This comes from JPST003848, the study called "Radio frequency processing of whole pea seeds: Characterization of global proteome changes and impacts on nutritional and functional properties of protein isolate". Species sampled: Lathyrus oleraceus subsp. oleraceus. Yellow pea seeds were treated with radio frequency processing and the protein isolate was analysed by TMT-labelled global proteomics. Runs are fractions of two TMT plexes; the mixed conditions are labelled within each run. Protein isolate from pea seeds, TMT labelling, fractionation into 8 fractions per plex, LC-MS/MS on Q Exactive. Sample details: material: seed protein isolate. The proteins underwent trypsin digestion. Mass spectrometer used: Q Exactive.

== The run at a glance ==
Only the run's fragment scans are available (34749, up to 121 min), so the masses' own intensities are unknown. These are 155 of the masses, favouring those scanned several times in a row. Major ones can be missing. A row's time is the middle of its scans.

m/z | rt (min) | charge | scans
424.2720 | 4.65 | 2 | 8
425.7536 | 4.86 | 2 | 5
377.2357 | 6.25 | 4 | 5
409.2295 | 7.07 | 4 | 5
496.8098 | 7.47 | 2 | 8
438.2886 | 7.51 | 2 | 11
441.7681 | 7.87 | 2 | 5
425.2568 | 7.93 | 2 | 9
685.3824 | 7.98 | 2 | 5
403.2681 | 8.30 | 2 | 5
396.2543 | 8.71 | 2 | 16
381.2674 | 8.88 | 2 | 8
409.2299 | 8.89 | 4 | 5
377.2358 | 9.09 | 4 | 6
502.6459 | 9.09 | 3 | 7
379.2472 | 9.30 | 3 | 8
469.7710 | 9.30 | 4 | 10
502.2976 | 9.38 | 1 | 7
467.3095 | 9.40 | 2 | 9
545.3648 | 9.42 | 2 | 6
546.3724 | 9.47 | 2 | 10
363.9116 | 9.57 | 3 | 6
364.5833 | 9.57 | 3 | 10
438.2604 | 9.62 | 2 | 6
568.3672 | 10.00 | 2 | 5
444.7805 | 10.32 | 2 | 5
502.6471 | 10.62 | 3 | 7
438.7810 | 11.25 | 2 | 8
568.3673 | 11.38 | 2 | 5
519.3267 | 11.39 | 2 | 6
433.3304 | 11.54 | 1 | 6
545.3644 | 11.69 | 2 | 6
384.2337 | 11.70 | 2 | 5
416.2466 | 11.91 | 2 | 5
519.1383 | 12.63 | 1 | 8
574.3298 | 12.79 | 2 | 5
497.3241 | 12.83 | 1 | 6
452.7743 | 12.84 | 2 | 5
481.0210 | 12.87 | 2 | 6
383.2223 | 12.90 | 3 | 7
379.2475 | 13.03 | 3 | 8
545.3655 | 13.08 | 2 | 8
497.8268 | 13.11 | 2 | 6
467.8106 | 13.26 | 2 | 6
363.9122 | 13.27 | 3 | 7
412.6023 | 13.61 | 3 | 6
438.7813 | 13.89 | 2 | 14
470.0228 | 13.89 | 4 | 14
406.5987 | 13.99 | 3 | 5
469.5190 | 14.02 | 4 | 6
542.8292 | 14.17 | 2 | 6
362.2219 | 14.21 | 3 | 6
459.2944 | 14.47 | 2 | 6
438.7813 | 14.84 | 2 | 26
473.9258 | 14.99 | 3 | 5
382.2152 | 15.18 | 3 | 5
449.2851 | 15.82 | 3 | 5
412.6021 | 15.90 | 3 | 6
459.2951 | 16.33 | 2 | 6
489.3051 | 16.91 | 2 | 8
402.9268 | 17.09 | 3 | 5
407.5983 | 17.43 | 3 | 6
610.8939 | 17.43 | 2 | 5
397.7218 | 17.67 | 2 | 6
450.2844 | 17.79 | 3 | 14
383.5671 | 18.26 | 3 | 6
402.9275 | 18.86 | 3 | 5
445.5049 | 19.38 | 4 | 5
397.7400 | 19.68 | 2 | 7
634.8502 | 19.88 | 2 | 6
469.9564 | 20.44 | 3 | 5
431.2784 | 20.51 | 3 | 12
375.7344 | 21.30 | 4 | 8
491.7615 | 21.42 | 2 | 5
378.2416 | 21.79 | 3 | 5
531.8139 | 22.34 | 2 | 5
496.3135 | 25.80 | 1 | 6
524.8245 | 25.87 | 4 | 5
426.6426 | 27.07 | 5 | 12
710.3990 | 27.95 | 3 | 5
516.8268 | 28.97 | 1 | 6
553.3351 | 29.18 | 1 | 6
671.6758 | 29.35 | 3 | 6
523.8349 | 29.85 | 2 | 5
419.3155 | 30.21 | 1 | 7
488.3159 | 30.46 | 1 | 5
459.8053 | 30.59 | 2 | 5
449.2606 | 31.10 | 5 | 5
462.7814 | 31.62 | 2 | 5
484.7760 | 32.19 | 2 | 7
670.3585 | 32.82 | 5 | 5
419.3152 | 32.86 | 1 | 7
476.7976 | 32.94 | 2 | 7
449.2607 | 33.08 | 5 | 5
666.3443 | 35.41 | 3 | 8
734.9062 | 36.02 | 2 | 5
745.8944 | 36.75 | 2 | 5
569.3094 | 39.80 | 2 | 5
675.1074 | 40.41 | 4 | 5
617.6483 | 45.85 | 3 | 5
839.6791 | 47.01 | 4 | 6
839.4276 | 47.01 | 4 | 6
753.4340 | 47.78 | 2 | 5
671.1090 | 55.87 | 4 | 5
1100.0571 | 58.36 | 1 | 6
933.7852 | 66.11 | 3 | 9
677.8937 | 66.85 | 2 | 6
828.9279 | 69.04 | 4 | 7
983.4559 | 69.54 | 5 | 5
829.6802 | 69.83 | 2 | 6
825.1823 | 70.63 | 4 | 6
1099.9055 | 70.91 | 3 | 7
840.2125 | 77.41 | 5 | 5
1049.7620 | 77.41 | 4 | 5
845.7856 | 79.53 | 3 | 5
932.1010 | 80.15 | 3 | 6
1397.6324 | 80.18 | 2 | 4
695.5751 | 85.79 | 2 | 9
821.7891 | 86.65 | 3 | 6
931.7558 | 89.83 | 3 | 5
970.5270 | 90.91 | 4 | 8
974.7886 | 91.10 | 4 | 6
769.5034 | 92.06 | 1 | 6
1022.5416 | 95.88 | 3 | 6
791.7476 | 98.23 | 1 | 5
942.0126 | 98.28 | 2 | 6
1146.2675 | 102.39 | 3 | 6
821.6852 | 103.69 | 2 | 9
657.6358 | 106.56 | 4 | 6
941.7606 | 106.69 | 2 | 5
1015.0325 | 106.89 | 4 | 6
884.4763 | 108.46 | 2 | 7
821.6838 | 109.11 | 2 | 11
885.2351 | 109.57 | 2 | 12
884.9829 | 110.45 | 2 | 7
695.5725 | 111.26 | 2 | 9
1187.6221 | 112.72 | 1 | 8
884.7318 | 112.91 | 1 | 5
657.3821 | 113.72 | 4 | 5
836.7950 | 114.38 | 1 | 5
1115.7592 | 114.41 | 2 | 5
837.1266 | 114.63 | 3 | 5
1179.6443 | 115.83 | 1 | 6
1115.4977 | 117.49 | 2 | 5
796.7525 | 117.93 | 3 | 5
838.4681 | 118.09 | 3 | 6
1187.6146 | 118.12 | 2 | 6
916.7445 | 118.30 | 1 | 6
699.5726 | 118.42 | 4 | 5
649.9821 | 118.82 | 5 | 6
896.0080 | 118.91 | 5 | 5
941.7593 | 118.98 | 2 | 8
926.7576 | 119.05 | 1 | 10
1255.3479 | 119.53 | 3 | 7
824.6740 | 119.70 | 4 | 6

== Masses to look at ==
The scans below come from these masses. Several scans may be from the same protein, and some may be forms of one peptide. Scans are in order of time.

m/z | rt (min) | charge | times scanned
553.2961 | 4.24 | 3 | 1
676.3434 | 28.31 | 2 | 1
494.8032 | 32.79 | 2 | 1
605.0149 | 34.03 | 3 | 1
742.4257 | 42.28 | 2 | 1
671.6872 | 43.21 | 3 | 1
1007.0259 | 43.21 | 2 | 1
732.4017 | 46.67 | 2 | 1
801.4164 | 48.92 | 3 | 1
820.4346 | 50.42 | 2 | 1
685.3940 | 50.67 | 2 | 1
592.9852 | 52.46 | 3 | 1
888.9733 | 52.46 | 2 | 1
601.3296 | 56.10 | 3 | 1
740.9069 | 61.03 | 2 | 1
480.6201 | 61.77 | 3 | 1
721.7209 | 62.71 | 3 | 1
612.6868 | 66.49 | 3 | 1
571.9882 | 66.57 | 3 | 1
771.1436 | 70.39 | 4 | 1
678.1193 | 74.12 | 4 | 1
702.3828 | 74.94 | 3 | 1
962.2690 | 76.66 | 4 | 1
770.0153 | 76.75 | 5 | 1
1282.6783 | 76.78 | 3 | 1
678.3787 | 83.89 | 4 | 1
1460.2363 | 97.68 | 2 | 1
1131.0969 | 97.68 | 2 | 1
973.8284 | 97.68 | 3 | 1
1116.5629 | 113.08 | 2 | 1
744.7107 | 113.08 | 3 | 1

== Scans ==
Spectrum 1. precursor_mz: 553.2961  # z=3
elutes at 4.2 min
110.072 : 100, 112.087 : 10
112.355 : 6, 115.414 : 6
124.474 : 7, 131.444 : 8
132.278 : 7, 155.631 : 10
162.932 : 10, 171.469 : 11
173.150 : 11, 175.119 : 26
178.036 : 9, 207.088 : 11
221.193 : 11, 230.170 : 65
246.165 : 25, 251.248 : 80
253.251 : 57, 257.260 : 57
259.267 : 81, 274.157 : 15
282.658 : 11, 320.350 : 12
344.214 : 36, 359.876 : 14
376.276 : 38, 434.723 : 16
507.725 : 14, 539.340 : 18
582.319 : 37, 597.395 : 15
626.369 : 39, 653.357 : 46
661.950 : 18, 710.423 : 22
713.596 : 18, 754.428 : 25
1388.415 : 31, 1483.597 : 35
What each peak is: imm(H) at 110.072, cleaved tag at 230.170, b4 at 653.357, y3 at 626.369, y1 at 376.276, b3 at 582.319, b1 at 344.214, y4 at 754.428, y2 at 539.340, b3-H2O 2+ at 282.658
Leading candidate: [TMT6plex]-NHTAHNQSYK[TMT6plex]
How sure: strong, 90%
Source protein: 60S ribosomal protein L29 (KIW84_040885, A0A9D4X6R9)

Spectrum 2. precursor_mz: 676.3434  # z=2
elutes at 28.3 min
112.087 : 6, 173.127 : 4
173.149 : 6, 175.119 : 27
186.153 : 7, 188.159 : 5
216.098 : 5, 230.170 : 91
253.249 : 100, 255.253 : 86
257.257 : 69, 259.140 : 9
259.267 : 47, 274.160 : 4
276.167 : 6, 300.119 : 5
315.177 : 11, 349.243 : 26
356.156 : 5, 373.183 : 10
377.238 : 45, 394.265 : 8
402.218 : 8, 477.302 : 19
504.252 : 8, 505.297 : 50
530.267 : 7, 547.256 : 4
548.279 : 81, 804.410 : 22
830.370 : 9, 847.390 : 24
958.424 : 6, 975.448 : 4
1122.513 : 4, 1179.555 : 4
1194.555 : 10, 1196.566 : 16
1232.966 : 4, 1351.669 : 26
What each peak is: cleaved tag at 230.170, y5 at 548.279, b2 at 505.297, b1 at 377.238, y1 at 175.119, a1 at 349.243, y8 at 847.390, b5 at 804.410, a2 at 477.302, y3-NH3 at 373.183, y8-NH3 at 830.370, y2-NH3 at 259.140, y5-H2O at 530.267, y9-NH3 at 958.424, imm(R-NH3) at 112.087, y2 at 276.167, internal PSD at 300.119, y9 at 975.448
Leading candidate: [TMT6plex]-FQPSDGTNTR
How sure: very strong, 99%
Source protein: Lipocalin/cytosolic fatty-acid binding domain-containing protein (KIW84_040233, A0A9D4X6I8)

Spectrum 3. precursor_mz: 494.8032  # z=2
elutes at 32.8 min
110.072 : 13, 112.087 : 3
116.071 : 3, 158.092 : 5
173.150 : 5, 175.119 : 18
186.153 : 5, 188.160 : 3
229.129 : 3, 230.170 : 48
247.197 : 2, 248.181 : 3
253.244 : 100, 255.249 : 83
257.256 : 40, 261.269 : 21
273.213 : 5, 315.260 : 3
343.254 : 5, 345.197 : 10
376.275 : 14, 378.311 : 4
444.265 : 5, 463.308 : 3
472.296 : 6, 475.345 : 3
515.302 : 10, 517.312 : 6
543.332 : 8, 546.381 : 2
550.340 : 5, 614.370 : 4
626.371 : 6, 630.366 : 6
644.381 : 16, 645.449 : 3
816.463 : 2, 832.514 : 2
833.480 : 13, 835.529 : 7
What each peak is: cleaved tag at 230.170, y1 at 175.119, b4 at 644.381, b3 at 543.332, b4-H2O at 626.371, b2 at 472.296, y5 at 517.312, y1-NH3 at 158.092, b1 at 343.254, a1 at 315.260, y2-NH3 at 229.129, imm(R-NH3) at 112.087
Leading candidate: [TMT6plex]-LEATVAR
How sure: very strong, 98%
Source protein: Enhancer of mRNA-decapping protein 4 WD40 repeat region domain-containing protein (KIW84_014712, A0A9D5BND3)

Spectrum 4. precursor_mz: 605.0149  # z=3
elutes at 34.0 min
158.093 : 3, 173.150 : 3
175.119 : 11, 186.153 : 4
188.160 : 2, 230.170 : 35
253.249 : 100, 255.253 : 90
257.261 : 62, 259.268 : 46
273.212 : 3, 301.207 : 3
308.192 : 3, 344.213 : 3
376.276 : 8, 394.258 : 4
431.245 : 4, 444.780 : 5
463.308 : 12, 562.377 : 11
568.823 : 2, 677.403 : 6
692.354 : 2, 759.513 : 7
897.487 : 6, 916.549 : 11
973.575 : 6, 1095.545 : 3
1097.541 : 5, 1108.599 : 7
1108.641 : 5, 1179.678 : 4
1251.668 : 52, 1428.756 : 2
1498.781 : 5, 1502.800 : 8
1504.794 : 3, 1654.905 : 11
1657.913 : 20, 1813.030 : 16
What each peak is: b7 at 1251.668, cleaved tag at 230.170, parent at 1813.030, y2 at 463.308, y3 at 562.377, b4 at 916.549, y1 at 376.276, a3 at 759.513, y6 at 897.487, b5 at 973.575, y4 at 677.403, b3 2+ at 394.258, b1 at 301.207, a1 at 273.212, b6 2+ at 568.823
Leading candidate: [TMT6plex]-AK[TMT6plex]EEGYDVSK[TMT6plex]
How sure: very strong, 99%
Source protein: Lipocalin/cytosolic fatty-acid binding domain-containing protein (KIW84_040233, A0A9D4X6I8)

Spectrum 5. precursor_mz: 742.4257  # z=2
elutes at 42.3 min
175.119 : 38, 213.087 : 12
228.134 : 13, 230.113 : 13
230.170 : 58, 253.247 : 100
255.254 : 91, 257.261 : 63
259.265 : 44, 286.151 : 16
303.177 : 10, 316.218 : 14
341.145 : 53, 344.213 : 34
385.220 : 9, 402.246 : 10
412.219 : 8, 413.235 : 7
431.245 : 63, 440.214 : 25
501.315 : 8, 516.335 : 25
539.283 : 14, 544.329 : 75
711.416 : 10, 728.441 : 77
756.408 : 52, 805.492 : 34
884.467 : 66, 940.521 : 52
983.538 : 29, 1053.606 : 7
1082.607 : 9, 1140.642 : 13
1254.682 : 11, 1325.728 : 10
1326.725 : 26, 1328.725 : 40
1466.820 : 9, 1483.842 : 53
What each peak is: y6 at 728.441, b3 at 544.329, b6 at 884.467, b2 at 431.245, cleaved tag at 230.170, parent at 1483.842, internal PDQ at 341.145, y8 at 940.521, b5 at 756.408, y1 at 175.119, b1 at 344.213, b7 at 983.538, a3 at 516.335, internal PDQV at 440.214, y2-NH3 at 286.151, a1 at 316.218, internal PDQVV at 539.283, internal QV at 228.134, y10 at 1140.642, internal PD at 213.087, y6-NH3 at 711.416, y3 at 402.246, y2 at 303.177, b8 at 1082.607, y3-NH3 at 385.220, y4 at 501.315, y9 at 1053.606, b2-H2O at 413.235
Leading candidate: [TMT6plex]-NSLPDQVVVQR
How sure: very strong, 99%
Source protein: Eukaryotic translation initiation factor 6 (EIF6, A0A9D5BJV4)

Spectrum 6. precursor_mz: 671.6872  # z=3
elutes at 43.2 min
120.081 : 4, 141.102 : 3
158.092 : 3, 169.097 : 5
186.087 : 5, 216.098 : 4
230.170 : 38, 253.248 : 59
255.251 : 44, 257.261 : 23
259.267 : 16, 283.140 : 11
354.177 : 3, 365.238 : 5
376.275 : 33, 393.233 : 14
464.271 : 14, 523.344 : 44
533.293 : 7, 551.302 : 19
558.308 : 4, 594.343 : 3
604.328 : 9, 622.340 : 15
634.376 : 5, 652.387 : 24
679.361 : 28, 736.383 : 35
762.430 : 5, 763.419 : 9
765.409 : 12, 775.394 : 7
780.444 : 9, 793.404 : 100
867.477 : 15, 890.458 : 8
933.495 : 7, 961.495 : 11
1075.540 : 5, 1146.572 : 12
What each peak is: b7 at 793.404, y2 at 523.344, cleaved tag at 230.170, b6 at 736.383, y1 at 376.275, b5 at 679.361, y3 at 652.387, b3 at 551.302, y5 at 867.477, b4 at 622.340, b2 at 464.271, b1 at 393.233, b11 at 1146.572, a7 at 765.409, internal PAN at 283.140, b9 at 961.495, b4-H2O at 604.328, y4-NH3 at 763.419, y4 at 780.444, b8 at 890.458, y14 2+ at 775.394, b3-H2O at 533.293, a9 at 933.495, internal PA at 169.097, a1 at 365.238, y4-H2O at 762.430, internal AN at 186.087, b10 at 1075.540, y3-H2O at 634.376, internal SQ at 216.098, imm(F) at 120.081, internal PA-CO at 141.102, internal AN-CO at 158.092, a4 at 594.343, internal PANA at 354.177
Leading candidate: [TMT6plex]-YASAGGGPANASQEFK[TMT6plex]
How sure: very strong, 99%
Source protein: isoamylase (KIW84_051671, A0A9D4WN97)

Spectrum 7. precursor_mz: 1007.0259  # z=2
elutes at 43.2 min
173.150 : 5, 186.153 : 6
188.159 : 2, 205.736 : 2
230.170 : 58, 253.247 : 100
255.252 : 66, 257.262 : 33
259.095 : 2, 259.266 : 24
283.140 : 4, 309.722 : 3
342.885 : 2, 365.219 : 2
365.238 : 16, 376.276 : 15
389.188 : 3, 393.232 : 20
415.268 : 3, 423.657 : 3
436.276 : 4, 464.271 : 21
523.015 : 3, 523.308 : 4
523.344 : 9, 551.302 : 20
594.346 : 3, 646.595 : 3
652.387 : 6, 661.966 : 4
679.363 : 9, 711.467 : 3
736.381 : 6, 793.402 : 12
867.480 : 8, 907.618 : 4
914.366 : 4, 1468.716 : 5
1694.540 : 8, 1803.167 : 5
Same neutral mass as scan 6, in a different charge state and at about the same time. Recurring here: scan 6's b3, b5, b6, b7, y1, y2, y3 and y5.
What each peak is: cleaved tag at 230.170, b2 at 464.271, b3 at 551.302, b1 at 393.232, a1 at 365.238, y1 at 376.276, b7 at 793.402, y2 at 523.344, b5 at 679.363, y5 at 867.480, y3 at 652.387, b6 at 736.381, a2 at 436.276, a3 at 523.308, internal PAN at 283.140
Leading candidate: [TMT6plex]-YASAGGGPANASQEFK[TMT6plex]
How sure: very strong, 99%
Source protein: isoamylase (KIW84_051671, A0A9D4WN97)

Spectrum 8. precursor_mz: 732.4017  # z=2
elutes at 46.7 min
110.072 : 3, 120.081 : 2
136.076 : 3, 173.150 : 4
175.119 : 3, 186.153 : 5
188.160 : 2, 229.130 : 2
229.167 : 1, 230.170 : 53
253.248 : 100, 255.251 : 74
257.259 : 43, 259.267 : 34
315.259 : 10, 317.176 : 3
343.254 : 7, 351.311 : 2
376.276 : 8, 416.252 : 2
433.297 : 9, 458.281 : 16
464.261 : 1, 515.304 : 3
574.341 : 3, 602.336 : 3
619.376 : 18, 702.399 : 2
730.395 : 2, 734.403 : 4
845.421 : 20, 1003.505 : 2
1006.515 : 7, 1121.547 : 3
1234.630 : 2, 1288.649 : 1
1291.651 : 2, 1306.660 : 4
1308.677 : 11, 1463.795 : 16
What each peak is: cleaved tag at 230.170, b6 at 845.421, y3 at 619.376, parent at 1463.795, b2 at 458.281, a1 at 315.259, y2 at 433.297, y1 at 376.276, b1 at 343.254, y7 at 1006.515, y4 at 734.403, b3 at 515.304, y8 at 1121.547, b4 at 602.336, a4 at 574.341, b5 at 730.395, a5 at 702.399
Leading candidate: [TMT6plex]-IDGSQDWGK[TMT6plex]
How sure: very strong, 99%
Source protein: isoamylase (KIW84_051671, A0A9D4WN97)

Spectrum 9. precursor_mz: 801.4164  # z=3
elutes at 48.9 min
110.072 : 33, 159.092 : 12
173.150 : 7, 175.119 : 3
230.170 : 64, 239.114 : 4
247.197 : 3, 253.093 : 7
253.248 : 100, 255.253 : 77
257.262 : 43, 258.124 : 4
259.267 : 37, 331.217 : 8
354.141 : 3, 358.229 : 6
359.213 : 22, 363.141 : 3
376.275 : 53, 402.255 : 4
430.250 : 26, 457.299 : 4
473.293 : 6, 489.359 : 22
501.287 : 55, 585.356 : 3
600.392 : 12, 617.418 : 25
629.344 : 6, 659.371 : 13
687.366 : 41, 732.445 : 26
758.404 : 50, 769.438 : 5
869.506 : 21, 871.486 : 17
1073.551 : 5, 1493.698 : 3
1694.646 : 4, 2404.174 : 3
What each peak is: cleaved tag at 230.170, b3 at 501.287, y1 at 376.275, b5 at 758.404, b4 at 687.366, imm(H) at 110.072, y4 at 732.445, b2 at 430.250, y3 at 617.418, y2 at 489.359, b1 at 359.213, y5 at 869.506, b6 at 871.486, a4 at 659.371, imm(W) at 159.092, y3-NH3 at 600.392, a1 at 331.217, internal HD at 253.093, a3 at 473.293, b8 at 1073.551, a2 at 402.255, internal TH at 239.114, internal AW at 258.124, internal THD at 354.141
Leading candidate: [TMT6plex]-EAAWALSN[Deamidated]GTSGGTHDQIK[TMT6plex]
How sure: strong, 90%
Source protein: Importin subunit alpha (KIW84_014366, A0A9D5BN01)

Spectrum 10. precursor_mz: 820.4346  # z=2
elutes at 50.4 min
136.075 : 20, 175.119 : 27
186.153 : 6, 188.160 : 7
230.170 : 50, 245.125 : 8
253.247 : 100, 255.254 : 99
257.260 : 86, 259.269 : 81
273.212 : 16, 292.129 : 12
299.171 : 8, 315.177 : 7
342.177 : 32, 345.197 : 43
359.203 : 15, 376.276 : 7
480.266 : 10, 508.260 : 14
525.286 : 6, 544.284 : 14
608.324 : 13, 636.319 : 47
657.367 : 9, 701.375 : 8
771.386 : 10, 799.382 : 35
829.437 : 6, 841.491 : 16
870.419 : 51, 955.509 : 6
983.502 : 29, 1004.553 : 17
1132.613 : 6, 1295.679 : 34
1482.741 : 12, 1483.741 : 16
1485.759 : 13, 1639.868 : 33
What each peak is: b5 at 870.419, cleaved tag at 230.170, b3 at 636.319, b1 at 345.197, b4 at 799.382, y11 at 1295.679, parent at 1639.868, y3-NH3 at 342.177, b6 at 983.502, y1 at 175.119, imm(Y) at 136.075, y9 at 1004.553, y8 at 841.491, y3 at 359.203, y5 at 544.284, b2 at 508.260, a3 at 608.324, internal YQ at 292.129, a2 at 480.266, a4 at 771.386, y6 at 657.367, y2-NH3 at 245.125, internal IGQ at 299.171, a6 at 955.509, y10 at 1132.613
Leading candidate: [TMT6plex]-DYQYALIGQPSR
How sure: very strong, 99%
Source protein: Lipocalin/cytosolic fatty-acid binding domain-containing protein (KIW84_040233, A0A9D4X6I8)

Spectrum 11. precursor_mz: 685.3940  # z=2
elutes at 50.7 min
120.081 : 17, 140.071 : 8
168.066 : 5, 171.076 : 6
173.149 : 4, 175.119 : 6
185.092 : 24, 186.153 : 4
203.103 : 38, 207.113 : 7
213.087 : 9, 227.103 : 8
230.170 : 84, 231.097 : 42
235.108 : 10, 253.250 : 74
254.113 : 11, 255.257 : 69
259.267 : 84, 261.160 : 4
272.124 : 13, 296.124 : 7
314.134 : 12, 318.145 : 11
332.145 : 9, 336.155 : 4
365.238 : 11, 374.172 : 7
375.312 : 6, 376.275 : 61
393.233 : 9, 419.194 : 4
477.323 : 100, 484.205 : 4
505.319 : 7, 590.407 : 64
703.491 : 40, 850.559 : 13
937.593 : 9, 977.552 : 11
What each peak is: cleaved tag at 230.170, y1 at 376.275, imm(F) at 120.081, y6 at 977.552, a1 at 365.238, b1 at 393.233, y2 at 505.319
Leading candidate: [TMT6plex]-YPEFVEK[TMT6plex]
How sure: weak, 60%
Lower-ranked matches: other - weak, 40%
Source protein: TauD/TfdA-like domain-containing protein (KIW84_058132, A0A9D4X470), if the peptide is right

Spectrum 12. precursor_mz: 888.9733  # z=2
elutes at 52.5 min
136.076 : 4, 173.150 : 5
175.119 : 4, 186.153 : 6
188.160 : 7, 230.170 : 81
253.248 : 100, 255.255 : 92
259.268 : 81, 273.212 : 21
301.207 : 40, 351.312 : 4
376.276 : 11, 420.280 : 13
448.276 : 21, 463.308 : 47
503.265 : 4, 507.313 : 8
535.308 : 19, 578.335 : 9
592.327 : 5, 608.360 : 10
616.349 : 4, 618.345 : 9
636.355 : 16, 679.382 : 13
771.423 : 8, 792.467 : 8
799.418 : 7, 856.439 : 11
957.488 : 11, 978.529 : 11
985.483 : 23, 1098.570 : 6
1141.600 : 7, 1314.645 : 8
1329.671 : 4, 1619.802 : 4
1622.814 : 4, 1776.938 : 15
What each peak is: cleaved tag at 230.170, y2 at 463.308, b1 at 301.207, b7 at 985.483, a1 at 273.212, b2 at 448.276, b3 at 535.308, b4 at 636.355, parent at 1776.938, a2 at 420.280, y4 at 679.382, y7 at 978.529, b6 at 856.439, a7 at 957.488, y1 at 376.276, a4 at 608.360, b4-H2O at 618.345, y3 at 578.335, a3 at 507.313, a5 at 771.423, y5 at 792.467, b10 at 1314.645, y8 at 1141.600, b5 at 799.418, b8 at 1098.570, y10 at 1329.671, imm(Y) at 136.076
Leading candidate: [TMT6plex]-AFSTYGEITDSK[TMT6plex]
How sure: very strong, 99%
Source protein: RRM domain-containing protein (KIW84_074271, A0A9D4VTL5)

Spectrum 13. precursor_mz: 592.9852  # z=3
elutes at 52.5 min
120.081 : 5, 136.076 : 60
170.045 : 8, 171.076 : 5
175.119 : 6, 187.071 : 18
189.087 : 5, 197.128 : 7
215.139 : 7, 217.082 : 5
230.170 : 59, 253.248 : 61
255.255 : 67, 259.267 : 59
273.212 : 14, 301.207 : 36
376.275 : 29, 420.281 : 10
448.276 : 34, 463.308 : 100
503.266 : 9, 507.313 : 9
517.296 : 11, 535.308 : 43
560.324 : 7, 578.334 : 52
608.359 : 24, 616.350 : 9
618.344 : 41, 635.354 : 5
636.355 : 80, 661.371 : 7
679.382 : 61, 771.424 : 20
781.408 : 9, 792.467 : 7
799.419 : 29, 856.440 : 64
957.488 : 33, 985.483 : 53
The same neutral mass as scan 12, in a different charge state and at about the same time. The peaks in common include that scan's b5, b6, b7, y1, y2, y3, y4 and y5.
What each peak is: y2 at 463.308, b4 at 636.355, b6 at 856.440, y4 at 679.382, imm(Y) at 136.076, cleaved tag at 230.170, b7 at 985.483, y3 at 578.334, b3 at 535.308, b4-H2O at 618.344, b1 at 301.207, b2 at 448.276, a7 at 957.488, b5 at 799.419, y1 at 376.275, a4 at 608.359, a5 at 771.424, internal GE at 187.071, a1 at 273.212, b3-H2O at 517.296, a2 at 420.281, b5-H2O at 781.408, a3 at 507.313, internal IT at 215.139, y3-H2O at 560.324, internal IT-H2O at 197.128, y4-H2O at 661.371, y5 at 792.467, internal ST-H2O at 171.076, imm(F) at 120.081, internal TD at 217.082, internal ST at 189.087
Leading candidate: [TMT6plex]-AFSTYGEITDSK[TMT6plex]
How sure: very strong, 99%
Source protein: RRM domain-containing protein (KIW84_074271, A0A9D4VTL5)

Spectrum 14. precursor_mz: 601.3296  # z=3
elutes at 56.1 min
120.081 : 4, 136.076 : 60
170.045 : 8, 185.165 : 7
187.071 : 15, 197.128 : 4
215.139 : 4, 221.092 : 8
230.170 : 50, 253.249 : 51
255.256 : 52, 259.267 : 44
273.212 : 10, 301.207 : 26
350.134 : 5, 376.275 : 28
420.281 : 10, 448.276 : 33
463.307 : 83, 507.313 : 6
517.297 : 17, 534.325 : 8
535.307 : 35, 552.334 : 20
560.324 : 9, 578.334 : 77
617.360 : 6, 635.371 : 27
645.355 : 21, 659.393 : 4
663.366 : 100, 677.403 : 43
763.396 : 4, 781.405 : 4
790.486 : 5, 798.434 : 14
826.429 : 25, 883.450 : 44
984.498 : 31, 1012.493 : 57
What each peak is: b4 at 663.366, y2 at 463.307, y3 at 578.334, imm(Y) at 136.076, b7 at 1012.493, cleaved tag at 230.170, b6 at 883.450, y4 at 677.403, b3 at 535.307, b2 at 448.276, a7 at 984.498, y1 at 376.275, a4 at 635.371, b1 at 301.207, b5 at 826.429, b4-H2O at 645.355, b3-H2O at 517.297, internal GE at 187.071, a5 at 798.434, a1 at 273.212, a2 at 420.281, y3-H2O at 560.324, internal YG at 221.092, a3 at 507.313, internal YGE at 350.134, y5 at 790.486, imm(F) at 120.081, y4-H2O at 659.393
Leading candidate: [TMT6plex]-AFSQYGEIVDSK[TMT6plex]
How sure: very strong, 99%
Source protein: a variant or close relative of RRM domain-containing protein (KIW84_074271, A0A9D4VTL5)

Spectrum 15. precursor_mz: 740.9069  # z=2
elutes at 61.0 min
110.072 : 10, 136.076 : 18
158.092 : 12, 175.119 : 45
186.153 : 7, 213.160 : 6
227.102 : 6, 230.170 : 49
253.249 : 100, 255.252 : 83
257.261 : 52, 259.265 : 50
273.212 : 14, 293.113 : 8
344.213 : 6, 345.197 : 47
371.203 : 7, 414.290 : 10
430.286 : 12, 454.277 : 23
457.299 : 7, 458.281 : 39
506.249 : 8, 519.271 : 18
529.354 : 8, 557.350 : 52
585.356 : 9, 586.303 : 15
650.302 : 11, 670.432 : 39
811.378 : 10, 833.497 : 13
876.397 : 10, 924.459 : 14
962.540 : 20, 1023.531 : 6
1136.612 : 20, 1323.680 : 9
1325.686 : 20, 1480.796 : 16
What each peak is: b3 at 557.350, cleaved tag at 230.170, b1 at 345.197, y1 at 175.119, b4 at 670.432, b2 at 458.281, b6 at 962.540, y9 at 1136.612, imm(Y) at 136.076, y4 at 519.271, parent at 1480.796, y7 at 924.459, b5 at 833.497, y1-NH3 at 158.092, a2 at 430.286, y6 at 811.378, internal YE at 293.113, a3 at 529.354, y3-NH3 at 371.203, internal LV at 213.160, y8 at 1023.531
Leading candidate: [TMT6plex]-DLVIYEMNVR
How sure: very strong, 99%
Source protein: isoamylase (KIW84_051671, A0A9D4WN97)

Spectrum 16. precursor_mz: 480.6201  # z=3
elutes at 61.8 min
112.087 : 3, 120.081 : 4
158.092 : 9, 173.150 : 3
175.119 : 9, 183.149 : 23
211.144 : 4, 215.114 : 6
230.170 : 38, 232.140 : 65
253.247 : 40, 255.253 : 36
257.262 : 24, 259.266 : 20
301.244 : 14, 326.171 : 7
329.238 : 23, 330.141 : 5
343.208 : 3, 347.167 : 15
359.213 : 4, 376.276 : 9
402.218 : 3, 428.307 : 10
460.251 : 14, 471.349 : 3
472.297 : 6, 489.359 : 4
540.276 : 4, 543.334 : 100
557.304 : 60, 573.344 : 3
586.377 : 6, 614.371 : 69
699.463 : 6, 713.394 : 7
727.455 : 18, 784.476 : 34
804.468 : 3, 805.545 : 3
What each peak is: b3 at 543.334, b4 at 614.371, y2 at 232.140, y5 at 557.304, cleaved tag at 230.170, b6 at 784.476, internal PI-CO at 183.149, b1 at 329.238, b5 at 727.455, y3 at 347.167, a1 at 301.244, y4 at 460.251, b2 at 428.307, y1 at 175.119, y1-NH3 at 158.092, y7 at 713.394, internal PID at 326.171, a4 at 586.377, a5 at 699.463, y2-NH3 at 215.114, y3-NH3 at 330.141, internal PI at 211.144, y5-NH3 at 540.276, imm(R-NH3) at 112.087
Leading candidate: [TMT6plex]-VVDALGVPIDGR
How sure: very strong, 99%
Source protein: ATP synthase subunit alpha, mitochondrial (ATPA, P05493)

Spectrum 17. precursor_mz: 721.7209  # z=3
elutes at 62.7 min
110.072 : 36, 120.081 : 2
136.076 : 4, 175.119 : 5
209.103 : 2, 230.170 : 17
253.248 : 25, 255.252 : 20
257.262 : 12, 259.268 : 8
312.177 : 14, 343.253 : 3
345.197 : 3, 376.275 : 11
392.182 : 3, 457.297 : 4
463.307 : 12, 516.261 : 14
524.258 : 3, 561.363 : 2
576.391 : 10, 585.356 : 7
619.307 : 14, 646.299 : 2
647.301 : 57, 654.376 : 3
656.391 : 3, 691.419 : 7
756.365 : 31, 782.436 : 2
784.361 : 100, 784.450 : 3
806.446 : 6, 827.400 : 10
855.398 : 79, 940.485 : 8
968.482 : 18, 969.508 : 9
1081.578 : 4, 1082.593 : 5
What each peak is: b5 at 784.361, b6 at 855.398, b4 at 647.301, imm(H) at 110.072, a5 at 756.365, b7 at 968.482, cleaved tag at 230.170, a4 at 619.307, b3 at 516.261, y2 at 463.307, y1 at 376.275, a6 at 827.400, y3 at 576.391, y6 at 969.508, a7 at 940.485, y4 at 691.419, y5 at 806.446, y7 at 1082.593, imm(Y) at 136.076, internal IYD at 392.182, b1 at 345.197, internal HA at 209.103
Leading candidate: [TMT6plex]-DNGMHALIIYDDLSK[TMT6plex]
How sure: very strong, 99%
Source protein: ATP synthase subunit alpha, mitochondrial (ATPA, P05493)

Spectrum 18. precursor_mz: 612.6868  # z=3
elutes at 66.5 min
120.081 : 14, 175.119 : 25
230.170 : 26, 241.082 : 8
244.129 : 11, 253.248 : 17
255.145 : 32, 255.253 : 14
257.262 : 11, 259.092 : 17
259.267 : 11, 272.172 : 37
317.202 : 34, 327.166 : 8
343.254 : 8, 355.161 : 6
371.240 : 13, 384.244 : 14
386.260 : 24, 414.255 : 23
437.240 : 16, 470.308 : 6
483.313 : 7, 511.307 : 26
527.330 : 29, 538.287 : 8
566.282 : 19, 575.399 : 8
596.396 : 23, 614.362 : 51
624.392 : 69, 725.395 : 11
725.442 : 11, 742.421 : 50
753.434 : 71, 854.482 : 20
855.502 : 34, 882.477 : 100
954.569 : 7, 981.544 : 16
What each peak is: b6 at 882.477, b5 at 753.434, b4 at 624.392, y6 at 614.362, y7 at 742.421, y2 at 272.172, y8 at 855.502, b1 at 317.202, y2-NH3 at 255.145, y5 at 527.330, b3 at 511.307, cleaved tag at 230.170, y1 at 175.119, a2 at 386.260, a4 at 596.396, b2 at 414.255, a6 at 854.482, internal PPIEE at 566.282, internal EE at 259.092, b7 at 981.544, internal PPIE at 437.240, y3 at 371.240, a5 at 725.442, y7-NH3 at 725.395, internal SGV at 244.129, internal EE-H2O at 241.082, a3 at 483.313, y9 at 954.569, y4 at 470.308
Leading candidate: [TMT6plex]-SPPIEEVIQSGVVPR
How sure: very strong, 99%
Source protein: Importin subunit alpha (KIW84_014366, A0A9D5BN01)

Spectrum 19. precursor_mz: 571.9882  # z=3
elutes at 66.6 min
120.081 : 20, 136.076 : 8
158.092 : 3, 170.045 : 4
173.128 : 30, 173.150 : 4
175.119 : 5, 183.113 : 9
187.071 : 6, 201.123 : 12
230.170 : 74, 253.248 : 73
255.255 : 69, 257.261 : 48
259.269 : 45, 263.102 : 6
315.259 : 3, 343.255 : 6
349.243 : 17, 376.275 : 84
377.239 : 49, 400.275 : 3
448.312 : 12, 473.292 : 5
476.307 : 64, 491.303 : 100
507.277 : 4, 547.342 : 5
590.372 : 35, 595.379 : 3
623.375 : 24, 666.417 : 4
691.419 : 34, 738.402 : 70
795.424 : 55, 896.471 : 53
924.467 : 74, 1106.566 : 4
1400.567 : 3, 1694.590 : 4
What each peak is: y2 at 491.303, y1 at 376.275, b6 at 924.467, cleaved tag at 230.170, b4 at 738.402, b2 at 476.307, b5 at 795.424, a6 at 896.471, b1 at 377.239, y3 at 590.372, y4 at 691.419, internal VT-CO at 173.128, b3 at 623.375, imm(F) at 120.081, a1 at 349.243, a2 at 448.312, internal VT at 201.123, internal VT-H2O at 183.113, internal GE at 187.071, internal FD at 263.102, y2-H2O at 473.292, b8-H2O at 1106.566, a3 at 595.379
Leading candidate: [TMT6plex]-FVFDGEVTVDK[TMT6plex]
How sure: very strong, 99%
Source protein: Protein disulfide-isomerase (KIW84_057702, A0A9D4X3V5)

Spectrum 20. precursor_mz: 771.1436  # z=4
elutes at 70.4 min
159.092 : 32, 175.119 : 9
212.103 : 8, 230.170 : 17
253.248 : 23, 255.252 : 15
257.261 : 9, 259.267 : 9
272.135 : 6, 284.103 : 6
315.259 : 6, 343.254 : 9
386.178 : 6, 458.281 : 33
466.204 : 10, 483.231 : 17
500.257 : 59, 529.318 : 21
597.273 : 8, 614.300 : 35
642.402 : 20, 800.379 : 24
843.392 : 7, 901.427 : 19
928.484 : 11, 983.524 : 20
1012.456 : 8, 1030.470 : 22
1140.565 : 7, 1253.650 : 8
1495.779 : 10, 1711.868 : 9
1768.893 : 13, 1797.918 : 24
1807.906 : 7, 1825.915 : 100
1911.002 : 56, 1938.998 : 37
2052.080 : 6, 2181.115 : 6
What each peak is: -
Leading candidate: unassigned

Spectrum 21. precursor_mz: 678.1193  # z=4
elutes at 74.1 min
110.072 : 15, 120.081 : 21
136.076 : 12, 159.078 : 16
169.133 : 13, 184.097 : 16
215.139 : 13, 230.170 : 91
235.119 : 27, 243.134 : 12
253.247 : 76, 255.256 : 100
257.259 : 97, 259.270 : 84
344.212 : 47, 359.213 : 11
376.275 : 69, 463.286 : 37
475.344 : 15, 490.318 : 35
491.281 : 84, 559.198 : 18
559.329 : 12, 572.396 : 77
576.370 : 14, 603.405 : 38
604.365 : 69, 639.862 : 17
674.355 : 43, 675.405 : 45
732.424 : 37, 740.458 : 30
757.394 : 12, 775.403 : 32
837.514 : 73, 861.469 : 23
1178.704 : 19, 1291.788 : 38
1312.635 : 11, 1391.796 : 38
What each peak is: cleaved tag at 230.170, y5 at 837.514, y1 at 376.275, b4 at 674.355, y3 at 603.405, y2 at 490.318, b5 at 775.403, y4 at 740.458, imm(H) at 110.072, b5-H2O at 757.394, b3 at 559.329, b1 at 359.213
Leading candidate: [TMT6plex]-ESIDTLDGGTIELALDPHLNK[TMT6plex]
How sure: strong, 90%
Source protein: isoamylase (KIW84_051671, A0A9D4WN97)

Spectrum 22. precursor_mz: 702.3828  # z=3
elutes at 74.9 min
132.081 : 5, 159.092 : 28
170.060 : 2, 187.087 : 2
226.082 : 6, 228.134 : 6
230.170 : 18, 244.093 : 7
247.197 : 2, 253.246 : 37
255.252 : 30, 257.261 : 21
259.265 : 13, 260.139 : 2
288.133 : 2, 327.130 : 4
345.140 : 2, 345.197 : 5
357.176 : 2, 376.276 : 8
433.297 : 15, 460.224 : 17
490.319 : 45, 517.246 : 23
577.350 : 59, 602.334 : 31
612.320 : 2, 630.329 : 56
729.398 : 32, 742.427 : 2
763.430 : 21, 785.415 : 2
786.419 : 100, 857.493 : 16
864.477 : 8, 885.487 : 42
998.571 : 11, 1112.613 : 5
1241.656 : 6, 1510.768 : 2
What each peak is: b6 at 786.419, y4 at 577.350, b4 at 630.329, y3 at 490.319, b7 at 885.487, b5 at 729.398, a4 at 602.334, imm(W) at 159.092, b3 at 517.246, y5 at 763.430, cleaved tag at 230.170, b2 at 460.224, a7 at 857.493, y2 at 433.297, b8 at 998.571, y6 at 864.477, y1 at 376.276, internal NE at 244.093, internal LN at 228.134, b10 at 1241.656, internal NE-H2O at 226.082, b1 at 345.197, b9 at 1112.613, internal NET-H2O at 327.130, b12-H2O at 1510.768, internal TW-CO at 260.139, internal LNE at 357.176, b4-H2O at 612.320, internal NET at 345.140, internal TW at 288.133
Leading candidate: [TMT6plex]-DDGIVGVLNETWSGGK[TMT6plex]
How sure: very strong, 99%
Source protein: Lipocalin/cytosolic fatty-acid binding domain-containing protein (KIW84_040233, A0A9D4X6I8)

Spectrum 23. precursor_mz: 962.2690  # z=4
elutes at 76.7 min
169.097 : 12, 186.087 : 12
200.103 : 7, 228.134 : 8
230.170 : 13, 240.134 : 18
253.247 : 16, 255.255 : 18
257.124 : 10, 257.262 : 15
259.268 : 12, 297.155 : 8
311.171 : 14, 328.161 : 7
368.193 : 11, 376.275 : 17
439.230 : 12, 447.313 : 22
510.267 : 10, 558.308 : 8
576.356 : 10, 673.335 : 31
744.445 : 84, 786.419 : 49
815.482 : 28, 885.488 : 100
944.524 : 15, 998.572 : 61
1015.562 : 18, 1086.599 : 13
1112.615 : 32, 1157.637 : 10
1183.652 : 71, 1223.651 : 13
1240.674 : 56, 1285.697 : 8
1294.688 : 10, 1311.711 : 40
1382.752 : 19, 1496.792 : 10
What each peak is: b6 at 885.488, y5 at 744.445, b9 at 1183.652, b7 at 998.572, b10 at 1240.674, b5 at 786.419, b11 at 1311.711, b8 at 1112.615, b4 at 673.335, y6 at 815.482, y2 at 447.313, b12 at 1382.752, internal AAP at 240.134, y8 at 1015.562, y1 at 376.275, y7 at 944.524, internal AAPA at 311.171, b10-NH3 at 1223.651, cleaved tag at 230.170, y9 at 1086.599, internal AP at 169.097, internal PAAAGA at 439.230, internal NA at 186.087, internal PAAAG at 368.193, b11-NH3 at 1294.688, b14 at 1496.792, internal GAAG at 257.124, y3 at 576.356, y10 at 1157.637, internal GAAP at 297.155, y12 at 1285.697, internal LN at 228.134, b3 at 558.308, internal AGA at 200.103
Leading candidate: [TMT6plex]-NVDDLVLNAGAAGGAAVVSAGGAAPAAAGAAAAEAPAEAK[TMT6plex]
How sure: very strong, 99%
Source protein: 60S acidic ribosomal protein P1 (KIW84_052253, A0A9D5AEN7)

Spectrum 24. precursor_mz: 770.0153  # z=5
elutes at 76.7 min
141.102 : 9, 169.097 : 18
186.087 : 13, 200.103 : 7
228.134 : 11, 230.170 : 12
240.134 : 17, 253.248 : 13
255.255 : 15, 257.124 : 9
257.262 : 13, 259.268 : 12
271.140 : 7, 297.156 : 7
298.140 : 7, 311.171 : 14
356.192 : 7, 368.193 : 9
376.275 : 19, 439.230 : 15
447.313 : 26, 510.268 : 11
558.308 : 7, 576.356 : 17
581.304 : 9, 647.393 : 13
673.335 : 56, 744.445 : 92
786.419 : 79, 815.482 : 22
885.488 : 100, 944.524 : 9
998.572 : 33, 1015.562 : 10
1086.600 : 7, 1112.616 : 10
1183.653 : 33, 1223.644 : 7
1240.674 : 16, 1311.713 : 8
Same neutral mass as scan 23, at another charge and at about the same time. The peaks in common include scan 23's y1, y2, y3, y5, y6, y7, y8 and y9.
What each peak is: b6 at 885.488, y5 at 744.445, b5 at 786.419, b4 at 673.335, b9 at 1183.653, b7 at 998.572, y2 at 447.313, y6 at 815.482, y1 at 376.275, internal AP at 169.097, internal AAP at 240.134, y3 at 576.356, b10 at 1240.674, internal PAAAGA at 439.230, internal AAPA at 311.171, y4 at 647.393, internal NA at 186.087, cleaved tag at 230.170, internal LN at 228.134, y8 at 1015.562, b8 at 1112.616, internal GAAG at 257.124, y7 at 944.524, internal AP-CO at 141.102, internal PAAAG at 368.193, b11 at 1311.713, internal LNAG at 356.192, internal AGA at 200.103, b10-NH3 at 1223.644, internal AGAA at 271.140, b3 at 558.308, y9 at 1086.600, internal EAP at 298.140, internal GAAP at 297.156
Leading candidate: [TMT6plex]-NVDDLVLNAGAAGGAAVVSAGGAAPAAAGAAAAEAPAEAK[TMT6plex]
How sure: strong, 90%
Source protein: 60S acidic ribosomal protein P1 (KIW84_052253, A0A9D5AEN7)

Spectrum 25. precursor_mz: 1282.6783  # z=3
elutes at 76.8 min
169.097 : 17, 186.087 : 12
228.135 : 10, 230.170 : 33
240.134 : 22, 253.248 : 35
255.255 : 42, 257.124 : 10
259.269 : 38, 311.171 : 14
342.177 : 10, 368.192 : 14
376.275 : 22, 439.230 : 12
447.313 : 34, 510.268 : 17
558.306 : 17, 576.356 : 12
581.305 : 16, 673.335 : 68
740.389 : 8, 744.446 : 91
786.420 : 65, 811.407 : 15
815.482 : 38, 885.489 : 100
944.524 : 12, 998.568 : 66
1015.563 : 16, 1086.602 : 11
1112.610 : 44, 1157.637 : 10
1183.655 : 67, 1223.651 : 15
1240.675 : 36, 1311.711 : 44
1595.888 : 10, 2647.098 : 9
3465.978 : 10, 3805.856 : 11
Same neutral mass as scan 24, in a different charge state and at about the same time. Recurring here: scan 24's y1, y2, y3, y5, y6, y7, y8 and y9.
What each peak is: b6 at 885.489, y5 at 744.446, b4 at 673.335, b9 at 1183.655, b7 at 998.568, b5 at 786.420, b8 at 1112.610, b11 at 1311.711, y6 at 815.482, b10 at 1240.675, y2 at 447.313, cleaved tag at 230.170, y1 at 376.275, internal AAP at 240.134, b3 at 558.306, internal AP at 169.097, y8 at 1015.563, b10-NH3 at 1223.651, internal PAAAG at 368.192, internal AAPA at 311.171, internal PAAAGA at 439.230, y7 at 944.524, internal NA at 186.087, y3 at 576.356, y9 at 1086.602, internal GAAG at 257.124, internal LN at 228.135, y10 at 1157.637
Leading candidate: [TMT6plex]-NVDDLVLNAGAAGGAAVVSAGGAAPAAAGAAAAEAPAEAK[TMT6plex]
How sure: strong, 90%
Source protein: 60S acidic ribosomal protein P1 (KIW84_052253, A0A9D5AEN7)

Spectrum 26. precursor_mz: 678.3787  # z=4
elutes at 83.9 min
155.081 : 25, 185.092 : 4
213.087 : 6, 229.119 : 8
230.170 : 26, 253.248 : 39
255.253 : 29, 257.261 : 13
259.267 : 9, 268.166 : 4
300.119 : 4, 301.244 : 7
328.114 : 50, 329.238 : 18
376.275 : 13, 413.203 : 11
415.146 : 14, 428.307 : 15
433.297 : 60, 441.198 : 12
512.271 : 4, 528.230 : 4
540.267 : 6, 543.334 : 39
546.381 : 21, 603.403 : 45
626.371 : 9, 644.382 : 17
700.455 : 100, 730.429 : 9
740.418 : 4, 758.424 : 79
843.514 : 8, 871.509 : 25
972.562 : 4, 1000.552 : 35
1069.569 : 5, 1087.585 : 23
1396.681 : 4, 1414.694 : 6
What each peak is: y5 at 700.455, b5 at 758.424, y2 at 433.297, internal PDD at 328.114, y4 at 603.403, b3 at 543.334, b7 at 1000.552, cleaved tag at 230.170, internal PG at 155.081, b6 at 871.509, b8 at 1087.585, y3 at 546.381, b1 at 329.238, b4 at 644.382, b2 at 428.307, internal SPDD at 415.146, y1 at 376.275, internal PDDL at 441.198, a5 at 730.429, b4-H2O at 626.371, internal DL at 229.119, a6 at 843.514, a1 at 301.244, internal PD at 213.087, internal PDDLV at 540.267, b11 at 1414.694, b8-H2O at 1069.569, a7 at 972.562, b11-H2O at 1396.681, internal SPD at 300.119, internal PGI at 268.166, b5-H2O at 740.418, internal SP at 185.092
Leading candidate: [TMT6plex]-VVDTNLESPDDLVLDGVPGIGK[TMT6plex]
How sure: very strong, 99%
Source protein: isoamylase (KIW84_051671, A0A9D4WN97)

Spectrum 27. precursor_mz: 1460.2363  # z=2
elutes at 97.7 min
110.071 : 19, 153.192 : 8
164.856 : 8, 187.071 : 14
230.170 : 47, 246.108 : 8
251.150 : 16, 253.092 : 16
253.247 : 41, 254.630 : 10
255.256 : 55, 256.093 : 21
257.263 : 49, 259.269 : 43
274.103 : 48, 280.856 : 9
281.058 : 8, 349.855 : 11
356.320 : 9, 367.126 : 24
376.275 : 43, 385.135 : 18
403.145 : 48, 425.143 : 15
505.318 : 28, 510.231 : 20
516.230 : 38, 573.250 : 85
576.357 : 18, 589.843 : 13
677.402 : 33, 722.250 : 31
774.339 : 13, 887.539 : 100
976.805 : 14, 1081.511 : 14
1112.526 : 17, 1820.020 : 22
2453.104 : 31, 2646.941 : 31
What each peak is: y6 at 887.539, b6 at 573.250, b4 at 403.145, b3 at 274.103, cleaved tag at 230.170, y1 at 376.275, b5 at 516.230, y4 at 677.402, b7 at 722.250, y2 at 505.318, b3-H2O at 256.093, imm(H) at 110.071, y3 at 576.357, b4-H2O at 385.135, internal LH at 251.150, internal HD at 253.092, internal HDDG at 425.143, internal GE at 187.071, a3 at 246.108
Leading candidate: [+42.0106]-SSGELGC[+45.9877]IYASLILHDDGIPITAEK[+229.1629]
How sure: strong, 90%
Source protein: 60S acidic ribosomal protein P1 (KIW84_052253, A0A9D5AEN7)

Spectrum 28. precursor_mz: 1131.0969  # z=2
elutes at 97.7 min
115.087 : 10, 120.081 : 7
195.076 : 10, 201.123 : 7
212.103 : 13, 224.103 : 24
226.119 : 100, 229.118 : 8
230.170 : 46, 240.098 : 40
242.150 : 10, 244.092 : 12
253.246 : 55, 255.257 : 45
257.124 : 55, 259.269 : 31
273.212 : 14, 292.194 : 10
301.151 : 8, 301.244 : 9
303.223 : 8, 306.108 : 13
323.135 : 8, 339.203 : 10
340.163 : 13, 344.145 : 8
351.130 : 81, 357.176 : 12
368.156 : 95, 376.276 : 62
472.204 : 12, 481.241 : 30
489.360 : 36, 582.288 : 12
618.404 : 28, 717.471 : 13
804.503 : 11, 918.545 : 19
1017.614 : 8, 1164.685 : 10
What each peak is: -
Leading candidate: not identified

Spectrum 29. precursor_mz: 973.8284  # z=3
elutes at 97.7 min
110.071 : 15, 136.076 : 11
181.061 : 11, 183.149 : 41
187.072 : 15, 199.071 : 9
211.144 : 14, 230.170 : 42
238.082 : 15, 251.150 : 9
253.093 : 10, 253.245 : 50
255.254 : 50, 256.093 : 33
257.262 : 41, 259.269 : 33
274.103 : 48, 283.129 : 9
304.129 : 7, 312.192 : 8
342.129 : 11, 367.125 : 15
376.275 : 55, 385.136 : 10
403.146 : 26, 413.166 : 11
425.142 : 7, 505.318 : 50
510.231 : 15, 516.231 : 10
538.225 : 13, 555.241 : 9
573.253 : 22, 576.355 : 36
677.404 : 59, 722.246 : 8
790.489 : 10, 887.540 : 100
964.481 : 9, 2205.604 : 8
Same neutral mass as scan 27, at another charge and at about the same time. The peaks in common include that scan's b5, b6, b7, y1, y2, y3, y4 and y6.
What each peak is: y6 at 887.540, y4 at 677.404, y1 at 376.275, y2 at 505.318, b3 at 274.103, cleaved tag at 230.170, internal IP-CO at 183.149, y3 at 576.355, b3-H2O at 256.093, b4 at 403.146, b6 at 573.253, imm(H) at 110.071, internal GE at 187.072, internal IP at 211.144, imm(Y) at 136.076, internal HD at 253.093, b5 at 516.231, b4-H2O at 385.136, y5 at 790.489, b6-H2O at 555.241, b2-H2O at 199.071, internal LH at 251.150, internal PIT at 312.192, b7 at 722.246, internal HDDG at 425.142
Leading candidate: [+42.0106]-SSGELGC[+45.9877]IYASLILHDDGIPITAEK[+229.1629]
How sure: strong, 90%
Source protein: 60S acidic ribosomal protein P1 (KIW84_052253, A0A9D5AEN7)

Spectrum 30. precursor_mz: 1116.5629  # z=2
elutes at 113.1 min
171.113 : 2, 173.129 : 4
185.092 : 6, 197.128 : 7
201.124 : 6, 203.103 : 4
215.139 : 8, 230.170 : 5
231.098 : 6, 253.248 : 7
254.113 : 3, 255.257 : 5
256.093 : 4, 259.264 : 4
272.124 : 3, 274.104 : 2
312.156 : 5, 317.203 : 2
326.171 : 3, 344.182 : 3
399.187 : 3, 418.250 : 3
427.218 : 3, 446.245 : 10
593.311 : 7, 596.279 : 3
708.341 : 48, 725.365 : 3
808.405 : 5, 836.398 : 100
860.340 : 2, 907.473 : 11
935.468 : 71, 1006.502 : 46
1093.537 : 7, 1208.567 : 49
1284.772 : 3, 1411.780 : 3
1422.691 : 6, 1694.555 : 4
What each peak is: b5 at 836.398, b6 at 935.468, b9 at 1208.567, b4 at 708.341, b7 at 1006.502, a6 at 907.473, b2 at 446.245, internal IT at 215.139, b8 at 1093.537, b3 at 593.311, internal IT-H2O at 197.128, b11 at 1422.691, internal TT-H2O at 185.092, internal SL at 201.124, internal TE at 231.098, a5 at 808.405, cleaved tag at 230.170, internal SL-CO at 173.129, internal TT at 203.103, internal ASD-H2O at 256.093, internal ITE-H2O at 326.171, internal ITE at 344.182, a2 at 418.250, internal ASD at 274.104, b1 at 317.203, internal VA at 171.113
Leading candidate: [TMT6plex]-SEFDQVASDITELTTSLF
How sure: very strong, 99%
Source protein: H/ACA ribonucleoprotein complex subunit 2 (KIW84_041514, A0A9D5AS49)

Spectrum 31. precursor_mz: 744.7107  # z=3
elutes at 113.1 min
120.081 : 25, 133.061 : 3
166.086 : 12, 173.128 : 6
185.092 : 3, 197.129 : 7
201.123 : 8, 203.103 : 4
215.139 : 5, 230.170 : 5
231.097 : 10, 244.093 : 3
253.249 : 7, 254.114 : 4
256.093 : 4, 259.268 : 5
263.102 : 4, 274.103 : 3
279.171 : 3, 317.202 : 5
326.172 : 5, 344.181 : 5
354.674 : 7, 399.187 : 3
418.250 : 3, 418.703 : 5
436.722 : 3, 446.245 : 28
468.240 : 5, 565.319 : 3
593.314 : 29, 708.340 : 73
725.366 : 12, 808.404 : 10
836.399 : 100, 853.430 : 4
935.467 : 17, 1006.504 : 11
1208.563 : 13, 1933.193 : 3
Same neutral mass as scan 30, in a different charge state and at about the same time. The peaks in common include that scan's b1, b2, b3, b4, b5, b6, b7 and b9.
What each peak is: b5 at 836.399, b4 at 708.340, b3 at 593.314, b2 at 446.245, imm(F) at 120.081, b6 at 935.467, b9 at 1208.563, y1 at 166.086, b7 at 1006.504, a5 at 808.404, internal TE at 231.097, internal SL at 201.123, internal IT-H2O at 197.129, internal SL-CO at 173.128, internal ITE at 344.181, b1 at 317.202, internal IT at 215.139, internal ITE-H2O at 326.172, cleaved tag at 230.170, internal TT at 203.103, internal ASD-H2O at 256.093, internal FD at 263.102, internal TT-H2O at 185.092, a2 at 418.250, internal DQ at 244.093, internal ASD at 274.103, y2 at 279.171, a3 at 565.319
Leading candidate: [TMT6plex]-SEFDQVASDITELTTSLF
How sure: very strong, 99%
Source protein: H/ACA ribonucleoprotein complex subunit 2 (KIW84_041514, A0A9D5AS49)

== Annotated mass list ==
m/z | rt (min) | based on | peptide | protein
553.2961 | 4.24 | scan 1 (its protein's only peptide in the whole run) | [TMT6plex]-NHTAHNQSYK[TMT6plex] | 60S ribosomal protein L29 (A0A9D4X6R9) (rests on one peptide)
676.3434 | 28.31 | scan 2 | [TMT6plex]-FQPSDGTNTR | Lipocalin/cytosolic fatty-acid binding domain-containing protein (A0A9D4X6I8)
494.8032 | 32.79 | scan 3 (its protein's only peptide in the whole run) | [TMT6plex]-LEATVAR | Enhancer of mRNA-decapping protein 4 WD40 repeat region domain-containing protein (A0A9D5BND3) (rests on one peptide)
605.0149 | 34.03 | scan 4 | [TMT6plex]-AK[TMT6plex]EEGYDVSK[TMT6plex] | Lipocalin/cytosolic fatty-acid binding domain-containing protein (A0A9D4X6I8)
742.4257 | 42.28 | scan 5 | [TMT6plex]-NSLPDQVVVQR | EIF6
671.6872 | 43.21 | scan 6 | [TMT6plex]-YASAGGGPANASQEFK[TMT6plex] | isoamylase (A0A9D4WN97)
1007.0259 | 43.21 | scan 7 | [TMT6plex]-YASAGGGPANASQEFK[TMT6plex] | isoamylase (A0A9D4WN97)
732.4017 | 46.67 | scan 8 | [TMT6plex]-IDGSQDWGK[TMT6plex] | isoamylase (A0A9D4WN97)
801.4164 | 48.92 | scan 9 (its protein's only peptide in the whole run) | [TMT6plex]-EAAWALSN[Deamidated]GTSGGTHDQIK[TMT6plex] | Importin subunit alpha (A0A9D5BN01) (rests on one peptide)
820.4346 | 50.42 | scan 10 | [TMT6plex]-DYQYALIGQPSR | Lipocalin/cytosolic fatty-acid binding domain-containing protein (A0A9D4X6I8)
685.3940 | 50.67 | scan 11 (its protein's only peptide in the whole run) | [TMT6plex]-YPEFVEK[TMT6plex] (uncertain) | TauD/TfdA-like domain-containing protein (A0A9D4X470), if the peptide is right (rests on one peptide)
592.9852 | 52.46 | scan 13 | [TMT6plex]-AFSTYGEITDSK[TMT6plex] | RRM domain-containing protein (A0A9D4VTL5)
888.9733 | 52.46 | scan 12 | [TMT6plex]-AFSTYGEITDSK[TMT6plex] | RRM domain-containing protein (A0A9D4VTL5)
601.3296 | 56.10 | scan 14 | [TMT6plex]-AFSQYGEIVDSK[TMT6plex] | a variant or close relative of RRM domain-containing protein (A0A9D4VTL5)
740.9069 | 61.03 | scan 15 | [TMT6plex]-DLVIYEMNVR | isoamylase (A0A9D4WN97)
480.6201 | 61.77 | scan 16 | [TMT6plex]-VVDALGVPIDGR | ATPA
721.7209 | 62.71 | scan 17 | [TMT6plex]-DNGMHALIIYDDLSK[TMT6plex] | ATPA
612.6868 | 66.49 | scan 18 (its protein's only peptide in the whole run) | [TMT6plex]-SPPIEEVIQSGVVPR | Importin subunit alpha (A0A9D5BN01) (rests on one peptide)
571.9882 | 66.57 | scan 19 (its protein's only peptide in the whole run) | [TMT6plex]-FVFDGEVTVDK[TMT6plex] | Protein disulfide-isomerase (A0A9D4X3V5) (rests on one peptide)
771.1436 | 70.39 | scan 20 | no label | -
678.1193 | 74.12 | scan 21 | [TMT6plex]-ESIDTLDGGTIELALDPHLNK[TMT6plex] | isoamylase (A0A9D4WN97)
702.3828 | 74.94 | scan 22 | [TMT6plex]-DDGIVGVLNETWSGGK[TMT6plex] | Lipocalin/cytosolic fatty-acid binding domain-containing protein (A0A9D4X6I8)
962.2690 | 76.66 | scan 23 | [TMT6plex]-NVDDLVLNAGAAGGAAVVSAGGAAPAAAGAAAAEAPAEAK[TMT6plex] | 60S acidic ribosomal protein P1 (A0A9D5AEN7)
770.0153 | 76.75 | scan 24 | [TMT6plex]-NVDDLVLNAGAAGGAAVVSAGGAAPAAAGAAAAEAPAEAK[TMT6plex] | 60S acidic ribosomal protein P1 (A0A9D5AEN7)
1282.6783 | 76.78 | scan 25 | [TMT6plex]-NVDDLVLNAGAAGGAAVVSAGGAAPAAAGAAAAEAPAEAK[TMT6plex] | 60S acidic ribosomal protein P1 (A0A9D5AEN7)
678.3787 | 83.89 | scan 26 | [TMT6plex]-VVDTNLESPDDLVLDGVPGIGK[TMT6plex] | isoamylase (A0A9D4WN97)
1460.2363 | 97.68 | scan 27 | [+42.0106]-SSGELGC[+45.9877]IYASLILHDDGIPITAEK[+229.1629] | 60S acidic ribosomal protein P1 (A0A9D5AEN7)
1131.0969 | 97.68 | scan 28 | no label | -
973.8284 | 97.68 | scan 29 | [+42.0106]-SSGELGC[+45.9877]IYASLILHDDGIPITAEK[+229.1629] | 60S acidic ribosomal protein P1 (A0A9D5AEN7)
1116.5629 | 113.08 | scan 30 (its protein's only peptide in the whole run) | [TMT6plex]-SEFDQVASDITELTTSLF | H/ACA ribonucleoprotein complex subunit 2 (A0A9D5AS49) (rests on one peptide)
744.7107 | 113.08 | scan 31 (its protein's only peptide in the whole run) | [TMT6plex]-SEFDQVASDITELTTSLF | H/ACA ribonucleoprotein complex subunit 2 (A0A9D5AS49) (rests on one peptide)

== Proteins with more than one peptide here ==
- Scans 2, 4, 10 and 22: 4 peptides of Lipocalin/cytosolic fatty-acid binding domain-containing protein (KIW84_040233, A0A9D4X6I8). These scans cover residues 31-40, 47-62, 109-120 and 144-153 of its 184 residues.
- Scans 6, 7, 8, 15, 21 and 26: 5 peptides of isoamylase (KIW84_051671, A0A9D4WN97). These scans cover residues 145-165, 188-196, 256-265, 342-357 and 748-769 of its 785 residues.
- Scans 9 and 18: 2 peptides of Importin subunit alpha (KIW84_014366, A0A9D5BN01). These scans cover residues 105-119 and 388-406 of its 529 residues.
- Scans 12, 13 and 14: 2 peptides of RRM domain-containing protein (KIW84_074271, A0A9D4VTL5) or of its close relatives.
- Scans 16 and 17: 2 peptides of ATP synthase subunit alpha, mitochondrial (ATPA, P05493). These scans cover residues 109-120 and 262-276 of its 507 residues.
- Scans 23, 24, 25, 27 and 29: 2 peptides of 60S acidic ribosomal protein P1 (KIW84_052253, A0A9D5AEN7). These scans cover residues 2-26 and 54-93 of its 114 residues.